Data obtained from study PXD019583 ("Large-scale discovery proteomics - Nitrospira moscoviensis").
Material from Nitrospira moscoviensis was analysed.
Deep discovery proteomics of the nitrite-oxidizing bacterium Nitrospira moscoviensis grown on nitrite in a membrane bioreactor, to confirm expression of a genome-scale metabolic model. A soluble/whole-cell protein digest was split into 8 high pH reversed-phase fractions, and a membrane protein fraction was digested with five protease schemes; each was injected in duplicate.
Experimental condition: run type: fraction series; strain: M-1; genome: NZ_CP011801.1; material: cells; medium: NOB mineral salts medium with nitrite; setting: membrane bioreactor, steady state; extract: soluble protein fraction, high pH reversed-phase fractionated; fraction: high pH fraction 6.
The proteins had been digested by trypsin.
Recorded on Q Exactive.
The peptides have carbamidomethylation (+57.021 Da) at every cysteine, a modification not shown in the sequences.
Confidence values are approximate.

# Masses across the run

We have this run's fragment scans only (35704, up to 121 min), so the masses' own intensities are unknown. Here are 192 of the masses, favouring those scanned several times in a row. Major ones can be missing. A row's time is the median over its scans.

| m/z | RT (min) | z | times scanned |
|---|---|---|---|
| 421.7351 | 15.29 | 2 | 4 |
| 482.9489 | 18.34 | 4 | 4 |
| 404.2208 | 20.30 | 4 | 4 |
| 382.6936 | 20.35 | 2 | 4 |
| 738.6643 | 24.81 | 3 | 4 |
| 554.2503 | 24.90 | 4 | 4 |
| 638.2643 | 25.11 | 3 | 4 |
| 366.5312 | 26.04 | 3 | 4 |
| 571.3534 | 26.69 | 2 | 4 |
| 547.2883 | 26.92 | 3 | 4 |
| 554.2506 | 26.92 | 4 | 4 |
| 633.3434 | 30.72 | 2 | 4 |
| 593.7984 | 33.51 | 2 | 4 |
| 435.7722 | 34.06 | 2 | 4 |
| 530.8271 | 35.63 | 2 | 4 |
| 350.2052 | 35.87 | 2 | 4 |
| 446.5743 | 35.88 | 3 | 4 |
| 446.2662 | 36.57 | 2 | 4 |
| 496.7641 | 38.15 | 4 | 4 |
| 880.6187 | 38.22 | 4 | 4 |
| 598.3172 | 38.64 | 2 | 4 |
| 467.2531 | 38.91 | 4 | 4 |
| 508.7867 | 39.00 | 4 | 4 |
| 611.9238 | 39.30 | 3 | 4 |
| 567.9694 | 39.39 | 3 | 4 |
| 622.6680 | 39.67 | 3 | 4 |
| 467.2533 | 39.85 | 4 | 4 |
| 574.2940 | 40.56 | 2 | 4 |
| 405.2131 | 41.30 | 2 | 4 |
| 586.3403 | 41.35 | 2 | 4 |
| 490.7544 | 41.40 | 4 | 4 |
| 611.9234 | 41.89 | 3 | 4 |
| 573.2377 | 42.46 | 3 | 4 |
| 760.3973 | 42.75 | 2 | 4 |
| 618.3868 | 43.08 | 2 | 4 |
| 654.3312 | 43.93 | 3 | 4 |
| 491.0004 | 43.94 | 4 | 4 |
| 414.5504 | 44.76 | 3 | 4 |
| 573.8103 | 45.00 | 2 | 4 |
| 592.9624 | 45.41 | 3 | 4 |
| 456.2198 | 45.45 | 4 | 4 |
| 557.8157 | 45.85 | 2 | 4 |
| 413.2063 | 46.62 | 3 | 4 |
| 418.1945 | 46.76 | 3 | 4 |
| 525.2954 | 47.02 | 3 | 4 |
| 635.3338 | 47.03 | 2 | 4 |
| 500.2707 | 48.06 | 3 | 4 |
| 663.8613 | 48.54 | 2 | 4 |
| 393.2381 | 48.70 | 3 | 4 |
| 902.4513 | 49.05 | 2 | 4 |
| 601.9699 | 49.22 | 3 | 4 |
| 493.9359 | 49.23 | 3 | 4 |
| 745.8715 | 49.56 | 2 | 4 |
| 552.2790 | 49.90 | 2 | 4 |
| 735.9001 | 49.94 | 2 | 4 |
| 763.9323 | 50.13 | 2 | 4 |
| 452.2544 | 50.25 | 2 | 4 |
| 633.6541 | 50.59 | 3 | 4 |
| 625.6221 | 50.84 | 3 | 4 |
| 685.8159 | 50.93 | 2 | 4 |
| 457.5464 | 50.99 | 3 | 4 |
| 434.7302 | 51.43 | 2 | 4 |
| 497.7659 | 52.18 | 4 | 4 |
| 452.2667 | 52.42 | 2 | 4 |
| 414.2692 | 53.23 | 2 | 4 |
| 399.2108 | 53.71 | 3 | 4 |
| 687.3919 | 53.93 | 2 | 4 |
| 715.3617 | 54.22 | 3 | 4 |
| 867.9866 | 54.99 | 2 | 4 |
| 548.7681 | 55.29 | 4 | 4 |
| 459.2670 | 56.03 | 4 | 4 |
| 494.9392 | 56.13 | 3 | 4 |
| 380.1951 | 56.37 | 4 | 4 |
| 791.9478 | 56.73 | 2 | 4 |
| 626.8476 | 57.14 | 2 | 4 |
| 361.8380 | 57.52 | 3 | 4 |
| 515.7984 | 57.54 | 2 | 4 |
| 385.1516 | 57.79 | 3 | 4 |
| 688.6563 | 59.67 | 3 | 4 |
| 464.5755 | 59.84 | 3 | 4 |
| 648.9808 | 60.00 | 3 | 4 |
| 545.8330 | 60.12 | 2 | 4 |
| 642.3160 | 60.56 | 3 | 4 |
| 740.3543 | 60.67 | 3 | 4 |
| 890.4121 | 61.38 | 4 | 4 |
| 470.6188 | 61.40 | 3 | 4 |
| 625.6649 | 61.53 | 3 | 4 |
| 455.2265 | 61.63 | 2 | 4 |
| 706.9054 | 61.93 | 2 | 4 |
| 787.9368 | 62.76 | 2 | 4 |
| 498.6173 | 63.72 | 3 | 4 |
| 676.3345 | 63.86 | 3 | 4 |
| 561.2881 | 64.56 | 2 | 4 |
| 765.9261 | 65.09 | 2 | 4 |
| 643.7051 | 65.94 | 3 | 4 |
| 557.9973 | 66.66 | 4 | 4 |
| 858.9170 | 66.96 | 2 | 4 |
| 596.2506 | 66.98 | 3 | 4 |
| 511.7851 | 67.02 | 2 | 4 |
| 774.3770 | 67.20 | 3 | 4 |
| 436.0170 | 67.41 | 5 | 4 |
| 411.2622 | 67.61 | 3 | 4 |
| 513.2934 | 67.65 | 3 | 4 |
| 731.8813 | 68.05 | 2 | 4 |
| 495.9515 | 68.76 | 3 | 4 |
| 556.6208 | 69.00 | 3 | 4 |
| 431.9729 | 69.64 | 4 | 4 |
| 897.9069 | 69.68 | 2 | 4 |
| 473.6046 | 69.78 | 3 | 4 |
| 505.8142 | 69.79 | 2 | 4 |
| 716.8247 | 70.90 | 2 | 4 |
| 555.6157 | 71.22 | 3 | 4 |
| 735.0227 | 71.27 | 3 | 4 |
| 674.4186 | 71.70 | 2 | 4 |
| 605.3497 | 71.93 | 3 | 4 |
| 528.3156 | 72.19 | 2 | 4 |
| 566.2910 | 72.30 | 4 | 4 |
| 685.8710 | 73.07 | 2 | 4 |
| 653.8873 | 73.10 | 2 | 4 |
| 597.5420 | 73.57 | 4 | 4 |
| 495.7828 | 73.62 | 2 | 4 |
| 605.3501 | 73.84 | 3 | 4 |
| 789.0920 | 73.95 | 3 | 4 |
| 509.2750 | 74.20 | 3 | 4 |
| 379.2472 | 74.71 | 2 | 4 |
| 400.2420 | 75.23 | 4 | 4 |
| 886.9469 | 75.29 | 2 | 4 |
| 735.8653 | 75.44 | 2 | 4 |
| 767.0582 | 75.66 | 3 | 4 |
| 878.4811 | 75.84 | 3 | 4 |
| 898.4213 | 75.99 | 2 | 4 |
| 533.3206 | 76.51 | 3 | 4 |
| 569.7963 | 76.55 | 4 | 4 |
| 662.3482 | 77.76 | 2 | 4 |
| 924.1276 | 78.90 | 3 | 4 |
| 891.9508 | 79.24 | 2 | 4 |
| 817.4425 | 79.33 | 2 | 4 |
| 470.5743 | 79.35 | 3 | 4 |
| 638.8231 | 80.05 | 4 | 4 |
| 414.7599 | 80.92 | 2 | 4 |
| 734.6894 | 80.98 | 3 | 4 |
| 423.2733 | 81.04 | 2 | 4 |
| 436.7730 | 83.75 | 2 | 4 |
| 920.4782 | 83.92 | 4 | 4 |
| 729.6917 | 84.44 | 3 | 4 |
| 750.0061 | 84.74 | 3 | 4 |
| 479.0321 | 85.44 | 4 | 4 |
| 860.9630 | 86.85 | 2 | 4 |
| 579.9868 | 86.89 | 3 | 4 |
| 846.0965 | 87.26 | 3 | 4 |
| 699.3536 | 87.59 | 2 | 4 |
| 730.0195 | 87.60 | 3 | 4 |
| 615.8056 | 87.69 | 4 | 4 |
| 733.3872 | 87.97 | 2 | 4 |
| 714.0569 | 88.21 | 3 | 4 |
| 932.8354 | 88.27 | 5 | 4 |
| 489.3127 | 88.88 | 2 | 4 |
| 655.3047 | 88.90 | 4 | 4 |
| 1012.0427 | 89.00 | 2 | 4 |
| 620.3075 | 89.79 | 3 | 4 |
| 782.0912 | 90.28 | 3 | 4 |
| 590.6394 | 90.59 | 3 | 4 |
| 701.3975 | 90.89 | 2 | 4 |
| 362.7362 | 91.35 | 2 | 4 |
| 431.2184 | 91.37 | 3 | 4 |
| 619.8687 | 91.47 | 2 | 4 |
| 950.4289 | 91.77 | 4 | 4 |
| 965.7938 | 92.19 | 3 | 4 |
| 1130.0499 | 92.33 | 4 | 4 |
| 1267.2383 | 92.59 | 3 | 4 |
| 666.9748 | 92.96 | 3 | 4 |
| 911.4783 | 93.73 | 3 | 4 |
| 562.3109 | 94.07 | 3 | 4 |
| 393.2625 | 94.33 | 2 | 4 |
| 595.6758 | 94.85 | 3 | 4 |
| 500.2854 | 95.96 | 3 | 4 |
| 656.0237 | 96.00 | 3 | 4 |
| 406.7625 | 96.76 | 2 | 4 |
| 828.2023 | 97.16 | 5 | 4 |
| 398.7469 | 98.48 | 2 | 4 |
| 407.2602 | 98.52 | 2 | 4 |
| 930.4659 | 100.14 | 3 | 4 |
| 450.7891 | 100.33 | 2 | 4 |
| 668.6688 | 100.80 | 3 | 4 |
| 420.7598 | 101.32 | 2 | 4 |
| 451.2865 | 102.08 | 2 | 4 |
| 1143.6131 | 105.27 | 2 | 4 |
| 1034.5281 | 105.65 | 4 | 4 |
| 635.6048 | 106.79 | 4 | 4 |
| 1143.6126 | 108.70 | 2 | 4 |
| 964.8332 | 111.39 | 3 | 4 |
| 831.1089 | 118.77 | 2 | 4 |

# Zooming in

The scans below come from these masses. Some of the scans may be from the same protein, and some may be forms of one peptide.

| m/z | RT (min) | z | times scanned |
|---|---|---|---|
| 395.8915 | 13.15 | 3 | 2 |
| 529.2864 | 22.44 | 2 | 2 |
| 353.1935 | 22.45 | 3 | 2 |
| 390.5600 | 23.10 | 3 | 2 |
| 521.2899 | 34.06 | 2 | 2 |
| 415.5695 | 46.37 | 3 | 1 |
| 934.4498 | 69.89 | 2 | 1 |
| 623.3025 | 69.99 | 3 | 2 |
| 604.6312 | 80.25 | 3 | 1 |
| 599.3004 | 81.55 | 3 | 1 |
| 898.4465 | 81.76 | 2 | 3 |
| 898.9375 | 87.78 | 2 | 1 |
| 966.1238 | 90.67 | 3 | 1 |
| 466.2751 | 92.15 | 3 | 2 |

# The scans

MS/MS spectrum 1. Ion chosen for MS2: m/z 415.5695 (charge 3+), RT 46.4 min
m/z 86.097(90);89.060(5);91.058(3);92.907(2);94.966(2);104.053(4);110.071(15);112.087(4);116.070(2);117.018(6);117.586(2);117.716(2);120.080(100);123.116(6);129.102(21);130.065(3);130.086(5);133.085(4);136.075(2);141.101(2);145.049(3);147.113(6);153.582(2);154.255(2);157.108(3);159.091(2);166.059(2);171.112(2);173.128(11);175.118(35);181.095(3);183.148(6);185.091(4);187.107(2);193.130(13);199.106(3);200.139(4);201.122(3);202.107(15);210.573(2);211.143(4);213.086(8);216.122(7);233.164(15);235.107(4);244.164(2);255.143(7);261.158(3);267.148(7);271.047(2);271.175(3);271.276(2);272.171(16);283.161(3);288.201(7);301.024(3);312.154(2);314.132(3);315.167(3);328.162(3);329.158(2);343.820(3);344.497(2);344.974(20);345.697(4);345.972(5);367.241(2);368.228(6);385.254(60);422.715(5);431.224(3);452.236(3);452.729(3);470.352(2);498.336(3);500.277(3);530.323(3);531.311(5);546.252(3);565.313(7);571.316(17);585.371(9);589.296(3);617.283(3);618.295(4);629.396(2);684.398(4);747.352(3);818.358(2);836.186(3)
Explained peaks:
  175.12 y1+
  288.20 y2+
  385.25 y3+
  193.13 y3++
  498.34 y4+
  585.37 y5+
  200.14 b2+
  315.17 b3+
  747.35 b7+
  157.11 y1-H2O+
  271.18 y2-NH3+
  367.24 y3-H2O+
  368.23 y3-NH3+
  171.11 internal-PT-CO
  173.13 internal-SI-CO
  181.10 internal-PT-H2O
  183.15 internal-IP-CO
  185.09 internal-DP-CO
  199.11 internal-PT
  201.12 internal-SI
  211.14 internal-IP
  213.09 internal-DP
  235.11 internal-FS
  314.13 internal-DPT
  86.10 immonium L/I
  112.09 immonium R-NH3
  120.08 immonium F
Candidate sequences:
* AKDPTFSIPIR	near certain, 99%

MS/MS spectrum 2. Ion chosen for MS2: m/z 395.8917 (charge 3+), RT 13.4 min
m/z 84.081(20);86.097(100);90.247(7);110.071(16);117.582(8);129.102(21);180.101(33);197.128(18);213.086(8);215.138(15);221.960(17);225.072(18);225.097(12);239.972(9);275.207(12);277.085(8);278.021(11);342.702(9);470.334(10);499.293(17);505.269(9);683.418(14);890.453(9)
Explained peaks:
  275.21 y2+
  499.29 y4+
  683.42 y6+
  129.10 y1-H2O+
  197.13 b2-CH4SO+
  84.08 immonium K-NH3
  86.10 immonium L/I
  110.07 immonium H
Candidate sequences:
* LM(+15.99)EIALSHKK	very likely, 90%

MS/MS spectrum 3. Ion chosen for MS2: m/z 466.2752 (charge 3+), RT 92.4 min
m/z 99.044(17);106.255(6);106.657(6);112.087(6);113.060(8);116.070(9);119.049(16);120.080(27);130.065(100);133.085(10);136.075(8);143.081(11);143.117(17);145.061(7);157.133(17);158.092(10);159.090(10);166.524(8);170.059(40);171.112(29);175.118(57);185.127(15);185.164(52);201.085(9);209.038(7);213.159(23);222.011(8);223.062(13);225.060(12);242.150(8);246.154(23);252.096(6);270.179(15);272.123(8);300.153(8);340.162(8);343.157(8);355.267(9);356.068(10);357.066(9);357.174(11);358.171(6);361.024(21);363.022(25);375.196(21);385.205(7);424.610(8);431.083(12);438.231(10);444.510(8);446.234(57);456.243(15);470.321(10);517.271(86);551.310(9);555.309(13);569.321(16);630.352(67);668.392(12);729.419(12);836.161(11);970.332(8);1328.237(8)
Explained peaks:
  175.12 y1+
  375.20 y3+
  446.23 y4+
  517.27 y5+
  630.35 y6+
  729.42 y7+
  213.16 b2+
  270.18 b3+
  569.32 b6+
  668.39 b7+
  158.09 y1-NH3+
  358.17 y3-NH3+
  551.31 b6-H2O+
  185.16 a2+
  143.08 internal-AA
  143.12 internal-GL-CO
  157.13 internal-LA-CO
  171.11 internal-GL
  185.13 internal-LA
  201.09 internal-AE
  242.15 internal-GLA
  272.12 internal-AAE
  300.15 internal-LAD
  343.16 internal-AAAE
  357.17 internal-GLAD
  385.21 internal-ADVV
  112.09 immonium R-NH3
Candidate sequences:
* LVGLADVVIAAAER	near certain, 99%

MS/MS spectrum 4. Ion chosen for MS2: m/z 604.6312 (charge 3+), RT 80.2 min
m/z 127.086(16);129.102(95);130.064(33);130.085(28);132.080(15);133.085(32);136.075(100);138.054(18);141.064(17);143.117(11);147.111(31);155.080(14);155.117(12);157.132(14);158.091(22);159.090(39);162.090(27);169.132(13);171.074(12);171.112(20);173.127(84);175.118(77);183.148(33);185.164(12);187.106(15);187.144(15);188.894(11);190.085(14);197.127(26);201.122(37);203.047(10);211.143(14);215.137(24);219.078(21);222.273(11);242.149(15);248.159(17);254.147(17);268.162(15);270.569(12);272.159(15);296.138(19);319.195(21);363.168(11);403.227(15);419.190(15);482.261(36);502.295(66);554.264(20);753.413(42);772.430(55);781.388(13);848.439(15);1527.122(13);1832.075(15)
Explained peaks:
  147.11 y1+
  248.16 y2+
  319.20 y3+
  482.26 y4+
  753.41 y7+
  201.12 b2+
  272.16 b3+
  419.19 b4+
  129.10 y1-H2O+
  130.09 y1-NH3+
  254.15 b3-H2O+
  173.13 a2+
  136.08 immonium Y
Candidate sequences:
* SLAM(+15.99)YYSNLGTIYATK	near certain, 99%

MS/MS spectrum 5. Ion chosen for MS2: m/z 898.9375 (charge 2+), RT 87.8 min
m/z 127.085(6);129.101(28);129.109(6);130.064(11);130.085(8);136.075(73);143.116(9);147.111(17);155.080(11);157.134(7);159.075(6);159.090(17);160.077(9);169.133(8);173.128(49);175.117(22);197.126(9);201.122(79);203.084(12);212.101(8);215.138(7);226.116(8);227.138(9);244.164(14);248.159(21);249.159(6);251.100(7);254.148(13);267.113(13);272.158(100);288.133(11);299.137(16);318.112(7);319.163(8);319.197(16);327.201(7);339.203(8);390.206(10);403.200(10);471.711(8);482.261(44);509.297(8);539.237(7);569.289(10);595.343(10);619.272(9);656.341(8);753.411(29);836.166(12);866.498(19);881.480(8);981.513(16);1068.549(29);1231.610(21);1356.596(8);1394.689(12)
Relative to scan 4, the neutral mass is about 15.01 Da lighter. The peaks in common include that scan's b2+, b3+, y1+, y2+, y3+, y4+ and y7+.
Explained peaks:
  147.11 y1+
  248.16 y2+
  319.20 y3+
  482.26 y4+
  595.34 y5+
  753.41 y7+
  866.50 y8+
  981.51 y9+
  1068.55 y10+
  1231.61 y11+
  1394.69 y12+
  201.12 b2+
  272.16 b3+
  403.20 b4+
  129.10 y1-H2O+
  130.09 y1-NH3+
  254.15 b3-H2O+
  173.13 a2+
  244.16 a3+
  159.08 internal-GT
  197.13 internal-TI-H2O
  203.08 internal-AM
  215.14 internal-TI
  251.10 internal-YS
  136.08 immonium Y
Candidate sequences:
* SLAMYYSN(+0.98)LGTIYATK	near certain, 99%

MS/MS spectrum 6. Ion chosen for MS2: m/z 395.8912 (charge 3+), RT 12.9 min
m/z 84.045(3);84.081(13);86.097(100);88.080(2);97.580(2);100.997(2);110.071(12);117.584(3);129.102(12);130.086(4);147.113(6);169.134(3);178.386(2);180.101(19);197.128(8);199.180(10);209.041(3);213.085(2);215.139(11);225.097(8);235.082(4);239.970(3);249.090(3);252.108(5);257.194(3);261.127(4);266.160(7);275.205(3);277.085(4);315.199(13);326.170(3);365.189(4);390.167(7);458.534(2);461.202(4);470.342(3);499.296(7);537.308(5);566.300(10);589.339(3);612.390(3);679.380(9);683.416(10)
The same precursor as scan 2 and at about the same time. The peaks in common include that scan's y2+, y4+ and y6+.
Explained peaks:
  147.11 y1+
  275.21 y2+
  499.30 y4+
  612.39 y5+
  683.42 y6+
  261.13 b2+
  390.17 b3+
  129.10 y1-H2O+
  130.09 y1-NH3+
  257.19 y2-H2O+
  197.13 b2-CH4SO+
  326.17 b3-CH4SO+
  225.10 internal-SH
  249.09 internal-M(+15.99)E-CO
  266.16 internal-HK
  277.09 internal-M(+15.99)E
  461.20 internal-M(+15.99)EIA
  84.05 immonium E-H2O
  84.08 immonium K-NH3
  86.10 immonium L/I
  110.07 immonium H
Candidate sequences:
* LM(+15.99)EIALSHKK	near certain, 99%

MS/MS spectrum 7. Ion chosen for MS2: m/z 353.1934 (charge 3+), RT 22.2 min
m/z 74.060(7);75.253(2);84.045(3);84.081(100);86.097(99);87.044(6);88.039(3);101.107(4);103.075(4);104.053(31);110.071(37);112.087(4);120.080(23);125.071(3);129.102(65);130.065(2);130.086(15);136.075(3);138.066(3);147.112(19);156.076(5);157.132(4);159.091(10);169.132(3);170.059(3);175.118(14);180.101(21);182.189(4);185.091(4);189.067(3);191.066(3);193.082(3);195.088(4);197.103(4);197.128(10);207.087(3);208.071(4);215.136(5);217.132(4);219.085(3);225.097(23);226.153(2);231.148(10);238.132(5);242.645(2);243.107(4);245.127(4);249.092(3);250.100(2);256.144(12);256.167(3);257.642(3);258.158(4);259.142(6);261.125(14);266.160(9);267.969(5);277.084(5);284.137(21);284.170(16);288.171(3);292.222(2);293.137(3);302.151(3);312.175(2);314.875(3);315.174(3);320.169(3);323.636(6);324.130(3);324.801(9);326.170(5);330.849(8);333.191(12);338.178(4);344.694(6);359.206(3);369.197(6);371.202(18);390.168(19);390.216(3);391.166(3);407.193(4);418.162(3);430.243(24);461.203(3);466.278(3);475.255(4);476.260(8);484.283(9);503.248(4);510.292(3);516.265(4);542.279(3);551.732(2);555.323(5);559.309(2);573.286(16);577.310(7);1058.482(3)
Compared with scan 6, this peptide measures about 128.09 Da lighter. Shared peaks include that scan's b2+, b3+ and y1+. Moved by the same mass: scan 6's y4+ to 371.20 (y3+ here), y6+ to 555.32 (y5+ here).
Explained peaks:
  147.11 y1+
  74.06 y1++
  284.17 y2+
  371.20 y3+
  484.28 y4+
  242.65 y4++
  555.32 y5+
  261.13 b2+
  390.17 b3+
  503.25 b4+
  129.10 y1-H2O+
  130.09 y1-NH3+
  266.16 y2-H2O+
  466.28 y4-H2O+
  390.22 y7-H2O++
  197.13 b2-CH4SO+
  326.17 b3-CH4SO+
  510.29 b5-CH4SO+
  475.26 a4+
  320.17 internal-LSH-H2O
  338.18 internal-LSH
  461.20 internal-M(+15.99)EIA
  84.05 immonium E-H2O
  84.08 immonium K-NH3
  86.10 immonium L/I
  101.11 immonium K
  104.05 immonium M
  110.07 immonium H
Candidate sequences:
* LM(+15.99)EIALSHK	near certain, 99%

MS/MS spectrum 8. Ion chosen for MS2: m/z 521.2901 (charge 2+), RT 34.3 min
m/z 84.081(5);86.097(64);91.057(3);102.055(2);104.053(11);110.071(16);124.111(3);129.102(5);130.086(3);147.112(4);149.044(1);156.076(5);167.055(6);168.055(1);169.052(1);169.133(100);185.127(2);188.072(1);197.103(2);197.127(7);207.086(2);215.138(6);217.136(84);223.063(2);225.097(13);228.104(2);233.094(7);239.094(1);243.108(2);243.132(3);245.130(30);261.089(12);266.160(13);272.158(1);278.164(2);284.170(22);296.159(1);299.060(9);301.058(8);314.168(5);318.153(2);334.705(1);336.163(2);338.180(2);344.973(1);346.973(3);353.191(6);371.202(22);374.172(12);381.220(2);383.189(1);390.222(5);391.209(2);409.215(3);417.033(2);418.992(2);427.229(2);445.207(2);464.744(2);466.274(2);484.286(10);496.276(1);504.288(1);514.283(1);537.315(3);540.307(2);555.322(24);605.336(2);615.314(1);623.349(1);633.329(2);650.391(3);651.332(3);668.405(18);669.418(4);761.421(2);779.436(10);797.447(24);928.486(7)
Compared with scan 7, this peptide measures about 15.99 Da lighter. Shared peaks include that scan's y1+, y2+, y3+, y4+ and y5+. Shifted by that mass: that scan's b2+ to 245.13, b3+ to 374.17.
Explained peaks:
  147.11 y1+
  284.17 y2+
  371.20 y3+
  484.29 y4+
  555.32 y5+
  278.16 y5++
  668.41 y6+
  334.71 y6++
  797.45 y7+
  928.49 y8+
  464.74 y8++
  245.13 b2+
  374.17 b3+
  129.10 y1-H2O+
  130.09 y1-NH3+
  266.16 y2-H2O+
  353.19 y3-H2O+
  466.27 y4-H2O+
  537.32 y5-H2O+
  650.39 y6-H2O+
  779.44 y7-H2O+
  390.22 y7-H2O++
  217.14 a2+
  185.13 internal-IA
  197.10 internal-SH-CO
  207.09 internal-SH-H2O
  215.14 internal-EI-CO
  225.10 internal-SH
  233.09 internal-ME-CO
  243.13 internal-EI
  261.09 internal-ME
  272.16 internal-ALS
  296.16 internal-EIA-H2O
  314.17 internal-EIA
  338.18 internal-LSH
  409.22 internal-ALSH
  445.21 internal-MEIA
  84.08 immonium K-NH3
  86.10 immonium L/I
  102.06 immonium E
  104.05 immonium M
  110.07 immonium H
Candidate sequences:
* LMEIALSHK	near certain, 99%

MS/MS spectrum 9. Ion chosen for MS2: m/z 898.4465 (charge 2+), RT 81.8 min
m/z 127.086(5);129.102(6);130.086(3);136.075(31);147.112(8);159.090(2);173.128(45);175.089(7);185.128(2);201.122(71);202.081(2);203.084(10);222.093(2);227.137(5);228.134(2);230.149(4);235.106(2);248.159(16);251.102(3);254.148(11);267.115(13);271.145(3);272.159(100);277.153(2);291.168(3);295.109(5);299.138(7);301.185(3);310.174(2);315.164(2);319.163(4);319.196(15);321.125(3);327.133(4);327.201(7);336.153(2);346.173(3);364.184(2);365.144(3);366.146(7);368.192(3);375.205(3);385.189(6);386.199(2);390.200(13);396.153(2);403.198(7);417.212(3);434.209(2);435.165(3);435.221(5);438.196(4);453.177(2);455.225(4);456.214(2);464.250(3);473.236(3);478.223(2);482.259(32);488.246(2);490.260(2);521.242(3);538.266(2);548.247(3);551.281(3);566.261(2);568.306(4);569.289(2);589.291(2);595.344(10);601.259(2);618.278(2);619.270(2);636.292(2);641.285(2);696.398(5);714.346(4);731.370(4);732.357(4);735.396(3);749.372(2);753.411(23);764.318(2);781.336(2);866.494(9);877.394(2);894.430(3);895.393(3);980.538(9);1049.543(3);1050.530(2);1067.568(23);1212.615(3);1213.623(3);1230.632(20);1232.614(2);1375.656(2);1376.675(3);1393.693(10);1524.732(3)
Compared with scan 5, this peptide measures about 0.98 Da lighter. Shared peaks include scan 5's b4+, y1+, y2+, y3+, y4+, y5+, y7+ and y8+. Shifted by that mass: that scan's y9+ to 980.54, y10+ to 1067.57, y11+ to 1230.63, y12+ to 1393.69.
Explained peaks:
  147.11 y1+
  248.16 y2+
  319.20 y3+
  482.26 y4+
  595.34 y5+
  753.41 y7+
  866.49 y8+
  980.54 y9+
  1067.57 y10+
  1230.63 y11+
  1393.69 y12+
  1524.73 y13+
  201.12 b2+
  272.16 b3+
  403.20 b4+
  566.26 b5+
  129.10 y1-H2O+
  130.09 y1-NH3+
  230.15 y2-H2O+
  301.19 y3-H2O+
  464.25 y4-H2O+
  735.40 y7-H2O+
  1212.62 y11-H2O+
  1376.68 y12-NH3+
  254.15 b3-H2O+
  385.19 b4-H2O+
  548.25 b5-H2O+
  173.13 a2+
  375.21 a4+
  538.27 a5+
  175.09 internal-AM-CO
  185.13 internal-LA
  202.08 internal-SN
  203.08 internal-AM
  228.13 internal-NL
  235.11 internal-YA
  251.10 internal-YS
  267.12 internal-MY-CO
  277.15 internal-IY
  295.11 internal-MY
  299.14 internal-YY-CO
  315.16 internal-SNL
  327.13 internal-YY
  336.15 internal-YAT
  365.14 internal-YSN
  366.15 internal-AMY
  386.20 internal-NLGT
  435.22 internal-GTIY
  136.08 immonium Y
  1213.62 y11-H2O+ iso1
Candidate sequences:
* SLAMYYSNLGTIYATK	near certain, 99%

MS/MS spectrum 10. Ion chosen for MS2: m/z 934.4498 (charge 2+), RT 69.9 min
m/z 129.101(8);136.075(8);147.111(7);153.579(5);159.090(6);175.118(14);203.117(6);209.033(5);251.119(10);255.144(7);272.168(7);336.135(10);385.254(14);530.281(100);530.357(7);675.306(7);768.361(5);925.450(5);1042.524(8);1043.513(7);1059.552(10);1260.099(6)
Explained peaks:
  175.12 y1+
  272.17 y2+
  385.25 y3+
  1059.55 y8+
  530.28 y8++
  336.14 b3+
  255.14 y2-NH3+
  1042.52 y8-NH3+
  251.12 a2+
  925.45 precursor-H2O++
  675.31 internal-PERYE
  136.08 immonium Y
Candidate sequences:
* FMGLSSADPERYELPR	very likely, 90%

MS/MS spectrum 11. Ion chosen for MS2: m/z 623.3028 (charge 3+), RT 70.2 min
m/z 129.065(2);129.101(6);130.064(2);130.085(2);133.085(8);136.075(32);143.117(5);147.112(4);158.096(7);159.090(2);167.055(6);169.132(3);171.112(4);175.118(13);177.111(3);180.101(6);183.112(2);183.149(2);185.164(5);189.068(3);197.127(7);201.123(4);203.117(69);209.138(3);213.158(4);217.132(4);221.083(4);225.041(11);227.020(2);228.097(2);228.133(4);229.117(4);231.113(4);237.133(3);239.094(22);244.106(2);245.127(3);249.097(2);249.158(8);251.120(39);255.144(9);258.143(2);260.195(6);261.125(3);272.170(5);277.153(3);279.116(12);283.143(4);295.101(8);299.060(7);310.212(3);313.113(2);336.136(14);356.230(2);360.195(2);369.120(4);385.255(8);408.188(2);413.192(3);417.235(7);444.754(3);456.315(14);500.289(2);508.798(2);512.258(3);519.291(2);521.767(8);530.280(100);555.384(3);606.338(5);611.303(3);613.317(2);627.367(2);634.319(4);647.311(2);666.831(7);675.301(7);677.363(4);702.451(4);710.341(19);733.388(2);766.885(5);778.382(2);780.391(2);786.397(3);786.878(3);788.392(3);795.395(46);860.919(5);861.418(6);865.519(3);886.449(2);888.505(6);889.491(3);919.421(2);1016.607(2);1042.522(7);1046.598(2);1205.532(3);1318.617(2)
Same neutral mass as scan 10, in a different charge state and at about the same time. Recurring here: scan 10's b3+, y1+, y2+, y3+ and y8++.
Explained peaks:
  175.12 y1+
  272.17 y2+
  385.26 y3+
  677.36 y5+
  417.24 y6++
  530.28 y8++
  666.83 y11++
  710.34 y12++
  766.89 y13++
  795.40 y14++
  860.92 y15++
  279.12 b2+
  336.14 b3+
  255.14 y2-NH3+
  1042.52 y8-NH3+
  521.77 y8-NH3++
  786.40 y14-H2O++
  786.88 y14-NH3++
  251.12 a2+
  143.12 internal-GL-CO
  171.11 internal-GL
  183.11 internal-LS-H2O
  189.07 internal-MG
  201.12 internal-LS
  258.14 internal-GLS
  788.39 internal-PERYEL
  136.08 immonium Y
  861.42 y15++ iso1
Candidate sequences:
* FMGLSSADPERYELPR	near certain, 99%

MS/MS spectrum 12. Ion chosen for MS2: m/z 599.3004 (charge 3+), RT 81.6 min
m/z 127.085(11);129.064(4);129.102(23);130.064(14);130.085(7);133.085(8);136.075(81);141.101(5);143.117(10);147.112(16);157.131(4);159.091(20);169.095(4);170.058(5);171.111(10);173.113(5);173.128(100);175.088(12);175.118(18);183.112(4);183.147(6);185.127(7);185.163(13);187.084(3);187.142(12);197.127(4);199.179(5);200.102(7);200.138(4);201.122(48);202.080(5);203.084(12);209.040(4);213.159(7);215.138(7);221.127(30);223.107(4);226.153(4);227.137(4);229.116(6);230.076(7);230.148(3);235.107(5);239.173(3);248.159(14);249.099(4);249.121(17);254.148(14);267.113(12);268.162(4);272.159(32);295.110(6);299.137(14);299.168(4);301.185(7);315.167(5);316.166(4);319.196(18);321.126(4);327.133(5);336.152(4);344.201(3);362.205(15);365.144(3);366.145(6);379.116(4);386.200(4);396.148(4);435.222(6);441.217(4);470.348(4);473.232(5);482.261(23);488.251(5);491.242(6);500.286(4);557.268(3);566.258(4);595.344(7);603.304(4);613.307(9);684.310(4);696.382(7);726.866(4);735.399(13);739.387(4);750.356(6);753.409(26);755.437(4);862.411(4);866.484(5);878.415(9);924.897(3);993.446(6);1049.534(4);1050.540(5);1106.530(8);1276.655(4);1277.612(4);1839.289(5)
Same neutral mass as scan 9, in a different charge state and at about the same time. The peaks in common include that scan's b5+, y1+, y2+, y3+, y4+, y5+, y7+ and y8+.
Explained peaks:
  147.11 y1+
  248.16 y2+
  319.20 y3+
  482.26 y4+
  595.34 y5+
  696.38 y6+
  753.41 y7+
  866.48 y8+
  201.12 b2+
  272.16 b3+
  566.26 b5+
  129.10 y1-H2O+
  130.09 y1-NH3+
  230.15 y2-H2O+
  301.19 y3-H2O+
  735.40 y7-H2O+
  1050.54 y10-NH3+
  183.11 b2-H2O+
  254.15 b3-H2O+
  173.13 a2+
  143.12 internal-LG-CO
  157.13 internal-LA-CO
  171.11 internal-LG
  175.09 internal-AM-CO
  185.13 internal-LA
  187.14 internal-TI-CO
  197.13 internal-TI-H2O
  202.08 internal-SN
  203.08 internal-AM
  215.14 internal-TI
  235.11 internal-YA
  267.11 internal-MY-CO
  295.11 internal-MY
  299.14 internal-YY-CO
  316.17 internal-LAM
  327.13 internal-YY
  336.15 internal-YAT
  365.14 internal-YSN
  366.15 internal-AMY
  386.20 internal-NLGT
  435.22 internal-GTIY
  136.08 immonium Y
Candidate sequences:
* SLAMYYSNLGTIYATK	near certain, 99%

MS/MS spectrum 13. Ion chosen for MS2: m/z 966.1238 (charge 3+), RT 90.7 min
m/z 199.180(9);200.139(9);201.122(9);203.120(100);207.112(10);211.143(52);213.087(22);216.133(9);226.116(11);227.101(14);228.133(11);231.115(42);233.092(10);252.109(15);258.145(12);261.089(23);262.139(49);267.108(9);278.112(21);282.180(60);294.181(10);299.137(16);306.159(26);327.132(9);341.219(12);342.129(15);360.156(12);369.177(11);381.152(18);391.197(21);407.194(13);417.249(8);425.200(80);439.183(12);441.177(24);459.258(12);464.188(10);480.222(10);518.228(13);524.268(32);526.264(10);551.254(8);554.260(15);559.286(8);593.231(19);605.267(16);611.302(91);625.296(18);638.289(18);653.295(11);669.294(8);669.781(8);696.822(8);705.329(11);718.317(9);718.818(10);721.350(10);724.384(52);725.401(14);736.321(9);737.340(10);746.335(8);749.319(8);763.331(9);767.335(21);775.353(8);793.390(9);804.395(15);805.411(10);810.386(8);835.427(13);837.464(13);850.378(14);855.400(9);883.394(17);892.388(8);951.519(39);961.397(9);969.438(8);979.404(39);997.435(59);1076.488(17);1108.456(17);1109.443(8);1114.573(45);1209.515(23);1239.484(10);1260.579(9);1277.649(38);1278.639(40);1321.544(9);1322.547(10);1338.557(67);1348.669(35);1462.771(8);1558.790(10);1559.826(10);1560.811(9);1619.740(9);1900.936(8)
Explained peaks:
  262.14 y2+
  425.20 y3+
  524.27 y4+
  611.30 y5+
  306.16 y5++
  724.38 y6+
  837.46 y7+
  951.52 y8+
  1114.57 y9+
  1277.65 y10+
  1348.67 y11+
  1558.79 y13+
  231.12 b2+
  360.16 b3+
  518.23 b5+
  746.34 b7+
  883.39 b8+
  997.44 b9+
  1209.52 b11+
  605.27 b11++
  1338.56 b12+
  669.78 b12++
  718.32 b13++
  1619.74 b15+
  407.19 y3-H2O+
  835.43 y14-H2O++
  1260.58 y22-NH3++
  1076.49 b10-H2O+
  1321.54 b12-NH3+
  203.12 a2+
  855.40 a8+
  969.44 a9+
  200.14 internal-NL-CO
  201.12 internal-IS
  211.14 internal-PL
  213.09 internal-PD
  227.10 internal-EP
  228.13 internal-NL
  252.11 internal-HN
  258.15 internal-SAV
  261.09 internal-ME
  267.11 internal-EH
  278.11 internal-YN
  282.18 internal-PLA
  299.14 internal-YY-CO
  327.13 internal-YY
  341.22 internal-NLI
  342.13 internal-PDE
  381.15 internal-EHN
  391.20 internal-YNL
  439.18 internal-PDEP
  441.18 internal-YYN
  464.19 internal-HNPD
  554.26 internal-YYNL
  718.82 b13++ iso1
  1322.55 b12-NH3+ iso1
Candidate sequences:
* VMESAVEHNPDEPLAYYNLISVYDK	near certain, 99%

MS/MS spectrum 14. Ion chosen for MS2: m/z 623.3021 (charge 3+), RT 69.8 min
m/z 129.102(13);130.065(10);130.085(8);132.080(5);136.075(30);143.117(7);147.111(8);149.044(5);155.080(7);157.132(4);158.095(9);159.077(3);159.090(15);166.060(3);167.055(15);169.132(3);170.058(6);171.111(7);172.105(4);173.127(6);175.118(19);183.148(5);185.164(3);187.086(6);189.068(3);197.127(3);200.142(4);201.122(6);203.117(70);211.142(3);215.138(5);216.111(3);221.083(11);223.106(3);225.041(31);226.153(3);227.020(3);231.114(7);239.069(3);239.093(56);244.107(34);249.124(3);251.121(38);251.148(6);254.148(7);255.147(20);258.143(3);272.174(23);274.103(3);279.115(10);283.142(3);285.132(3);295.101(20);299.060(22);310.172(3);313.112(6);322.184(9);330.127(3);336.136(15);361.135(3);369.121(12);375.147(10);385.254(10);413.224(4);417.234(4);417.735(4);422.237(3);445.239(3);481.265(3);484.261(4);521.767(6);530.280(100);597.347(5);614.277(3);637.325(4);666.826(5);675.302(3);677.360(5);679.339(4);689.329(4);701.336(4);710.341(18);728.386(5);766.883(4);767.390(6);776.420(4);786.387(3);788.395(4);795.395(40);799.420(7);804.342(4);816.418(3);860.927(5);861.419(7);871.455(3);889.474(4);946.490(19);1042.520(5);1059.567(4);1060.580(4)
The same neutral mass as scan 10, at another charge and at about the same time. The peaks in common include scan 10's b3+, y1+, y2+, y3+, y8+ and y8++.
Explained peaks:
  175.12 y1+
  272.17 y2+
  385.25 y3+
  677.36 y5+
  417.23 y6++
  1059.57 y8+
  530.28 y8++
  666.83 y11++
  710.34 y12++
  766.88 y13++
  795.40 y14++
  860.93 y15++
  279.12 b2+
  336.14 b3+
  158.10 y1-NH3+
  255.15 y2-NH3+
  1042.52 y8-NH3+
  521.77 y8-NH3++
  701.34 y12-H2O++
  786.39 y14-H2O++
  251.12 a2+
  258.14 internal-GLS
  274.10 internal-SAD
  361.14 internal-SSAD
  675.30 internal-PERYE
  788.40 internal-PERYEL
  136.08 immonium Y
  417.74 y6++ iso1
  767.39 y13++ iso1
  1060.58 y8+ iso1
Candidate sequences:
* FMGLSSADPERYELPR	near certain, 99%

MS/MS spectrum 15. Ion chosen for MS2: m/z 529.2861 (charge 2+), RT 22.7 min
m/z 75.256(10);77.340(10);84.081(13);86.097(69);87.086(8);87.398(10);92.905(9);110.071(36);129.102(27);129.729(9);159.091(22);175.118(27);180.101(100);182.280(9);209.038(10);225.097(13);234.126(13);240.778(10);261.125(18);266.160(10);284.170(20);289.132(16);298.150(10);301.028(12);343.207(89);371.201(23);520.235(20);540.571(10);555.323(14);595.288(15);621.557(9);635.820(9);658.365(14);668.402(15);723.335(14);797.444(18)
The same neutral mass as scan 7, in a different charge state and at about the same time. Recurring here: scan 7's b2+, y2+, y3+ and y5+.
Explained peaks:
  284.17 y2+
  371.20 y3+
  555.32 y5+
  668.40 y6+
  797.44 y7+
  261.13 b2+
  129.10 y1-H2O+
  266.16 y2-H2O+
  84.08 immonium K-NH3
  86.10 immonium L/I
  110.07 immonium H
Candidate sequences:
* LM(+15.99)EIALSHK	near certain, 99%

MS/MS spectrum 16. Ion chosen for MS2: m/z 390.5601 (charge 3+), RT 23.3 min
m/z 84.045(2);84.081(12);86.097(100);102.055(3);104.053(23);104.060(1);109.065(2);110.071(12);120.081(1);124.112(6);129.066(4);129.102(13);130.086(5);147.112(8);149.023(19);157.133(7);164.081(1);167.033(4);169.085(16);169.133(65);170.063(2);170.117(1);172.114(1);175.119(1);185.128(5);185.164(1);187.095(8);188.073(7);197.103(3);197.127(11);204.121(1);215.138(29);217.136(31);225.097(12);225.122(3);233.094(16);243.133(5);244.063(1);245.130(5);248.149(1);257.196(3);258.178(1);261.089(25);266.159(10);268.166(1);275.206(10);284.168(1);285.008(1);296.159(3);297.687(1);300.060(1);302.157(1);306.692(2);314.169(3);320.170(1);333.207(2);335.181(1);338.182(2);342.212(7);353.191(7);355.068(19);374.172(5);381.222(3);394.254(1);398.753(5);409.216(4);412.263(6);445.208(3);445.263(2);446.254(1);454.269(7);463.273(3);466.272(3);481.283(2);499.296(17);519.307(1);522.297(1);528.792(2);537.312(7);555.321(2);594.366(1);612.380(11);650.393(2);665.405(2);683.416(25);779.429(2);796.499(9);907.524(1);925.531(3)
Against scan 6, this peptide measures about 15.99 Da lighter. Recurring here: that scan's y1+, y2+, y4+, y5+ and y6+. Shifted by that mass: scan 6's b2+ to 245.13, b3+ to 374.17.
Explained peaks:
  147.11 y1+
  275.21 y2+
  412.26 y3+
  499.30 y4+
  612.38 y5+
  306.69 y5++
  683.42 y6+
  342.21 y6++
  796.50 y7+
  398.75 y7++
  463.27 y8++
  528.79 y9++
  245.13 b2+
  374.17 b3+
  129.10 y1-H2O+
  130.09 y1-NH3+
  257.20 y2-H2O+
  258.18 y2-NH3+
  394.25 y3-H2O+
  481.28 y4-H2O+
  594.37 y5-H2O+
  297.69 y5-H2O++
  665.41 y6-H2O+
  333.21 y6-H2O++
  907.52 y8-H2O+
  454.27 y8-H2O++
  217.14 a2+
  157.13 internal-IA-CO
  185.13 internal-IA
  197.10 internal-SH-CO
  215.14 internal-EI-CO
  225.10 internal-SH
  225.12 internal-EI-H2O
  233.09 internal-ME-CO
  243.13 internal-EI
  261.09 internal-ME
  266.16 internal-HK
  296.16 internal-EIA-H2O
  314.17 internal-EIA
  320.17 internal-LSH-H2O
  335.18 internal-SHK-H2O
  338.18 internal-LSH
  353.19 internal-SHK
  409.22 internal-ALSH
  445.21 internal-MEIA
  466.27 internal-LSHK
  84.05 immonium E-H2O
  84.08 immonium K-NH3
  86.10 immonium L/I
  102.06 immonium E
  104.05 immonium M
  110.07 immonium H
Candidate sequences:
* LMEIALSHKK	near certain, 99%

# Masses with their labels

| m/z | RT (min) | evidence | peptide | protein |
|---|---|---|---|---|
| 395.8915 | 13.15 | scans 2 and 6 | LM(+15.99)EIALSHKK | Uncharacterized protein (A0A0K2GHC3) |
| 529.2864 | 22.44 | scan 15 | LM(+15.99)EIALSHK | Uncharacterized protein (A0A0K2GHC3) |
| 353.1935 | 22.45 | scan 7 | LM(+15.99)EIALSHK | Uncharacterized protein (A0A0K2GHC3) |
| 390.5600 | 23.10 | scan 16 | LMEIALSHKK | Uncharacterized protein (A0A0K2GHC3) |
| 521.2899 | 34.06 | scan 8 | LMEIALSHK | Uncharacterized protein (A0A0K2GHC3) |
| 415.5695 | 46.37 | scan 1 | AKDPTFSIPIR | top6A |
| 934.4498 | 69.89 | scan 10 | FMGLSSADPERYELPR | top6A |
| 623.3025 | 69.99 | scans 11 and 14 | FMGLSSADPERYELPR | top6A |
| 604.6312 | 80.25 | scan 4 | SLAM(+15.99)YYSNLGTIYATK | Uncharacterized protein (A0A0K2GHC3) |
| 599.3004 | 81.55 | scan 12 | SLAMYYSNLGTIYATK | Uncharacterized protein (A0A0K2GHC3) |
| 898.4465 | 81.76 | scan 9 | SLAMYYSNLGTIYATK | Uncharacterized protein (A0A0K2GHC3) |
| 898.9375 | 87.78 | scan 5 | SLAMYYSN(+0.98)LGTIYATK | Uncharacterized protein (A0A0K2GHC3) |
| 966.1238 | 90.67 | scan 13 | VMESAVEHNPDEPLAYYNLISVYDK | Uncharacterized protein (A0A0K2GHC3) |
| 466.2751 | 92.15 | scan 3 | LVGLADVVIAAAER | top6A |

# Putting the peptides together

- Scans 1, 3, 10, 11 and 14: 3 peptides of Type 2 DNA topoisomerase 6 subunit A (top6A, A0A0K2GCU4). These scans cover residues 15-39 and 281-296 of its 367 residues.
- Scans 2, 4, 5, 6, 7, 8, 9, 12, 13, 15 and 16: 4 peptides of Uncharacterized protein (NITMOv2_3620, A0A0K2GHC3). These scans cover residues 84-99, 202-211 and 218-242 of its 270 residues.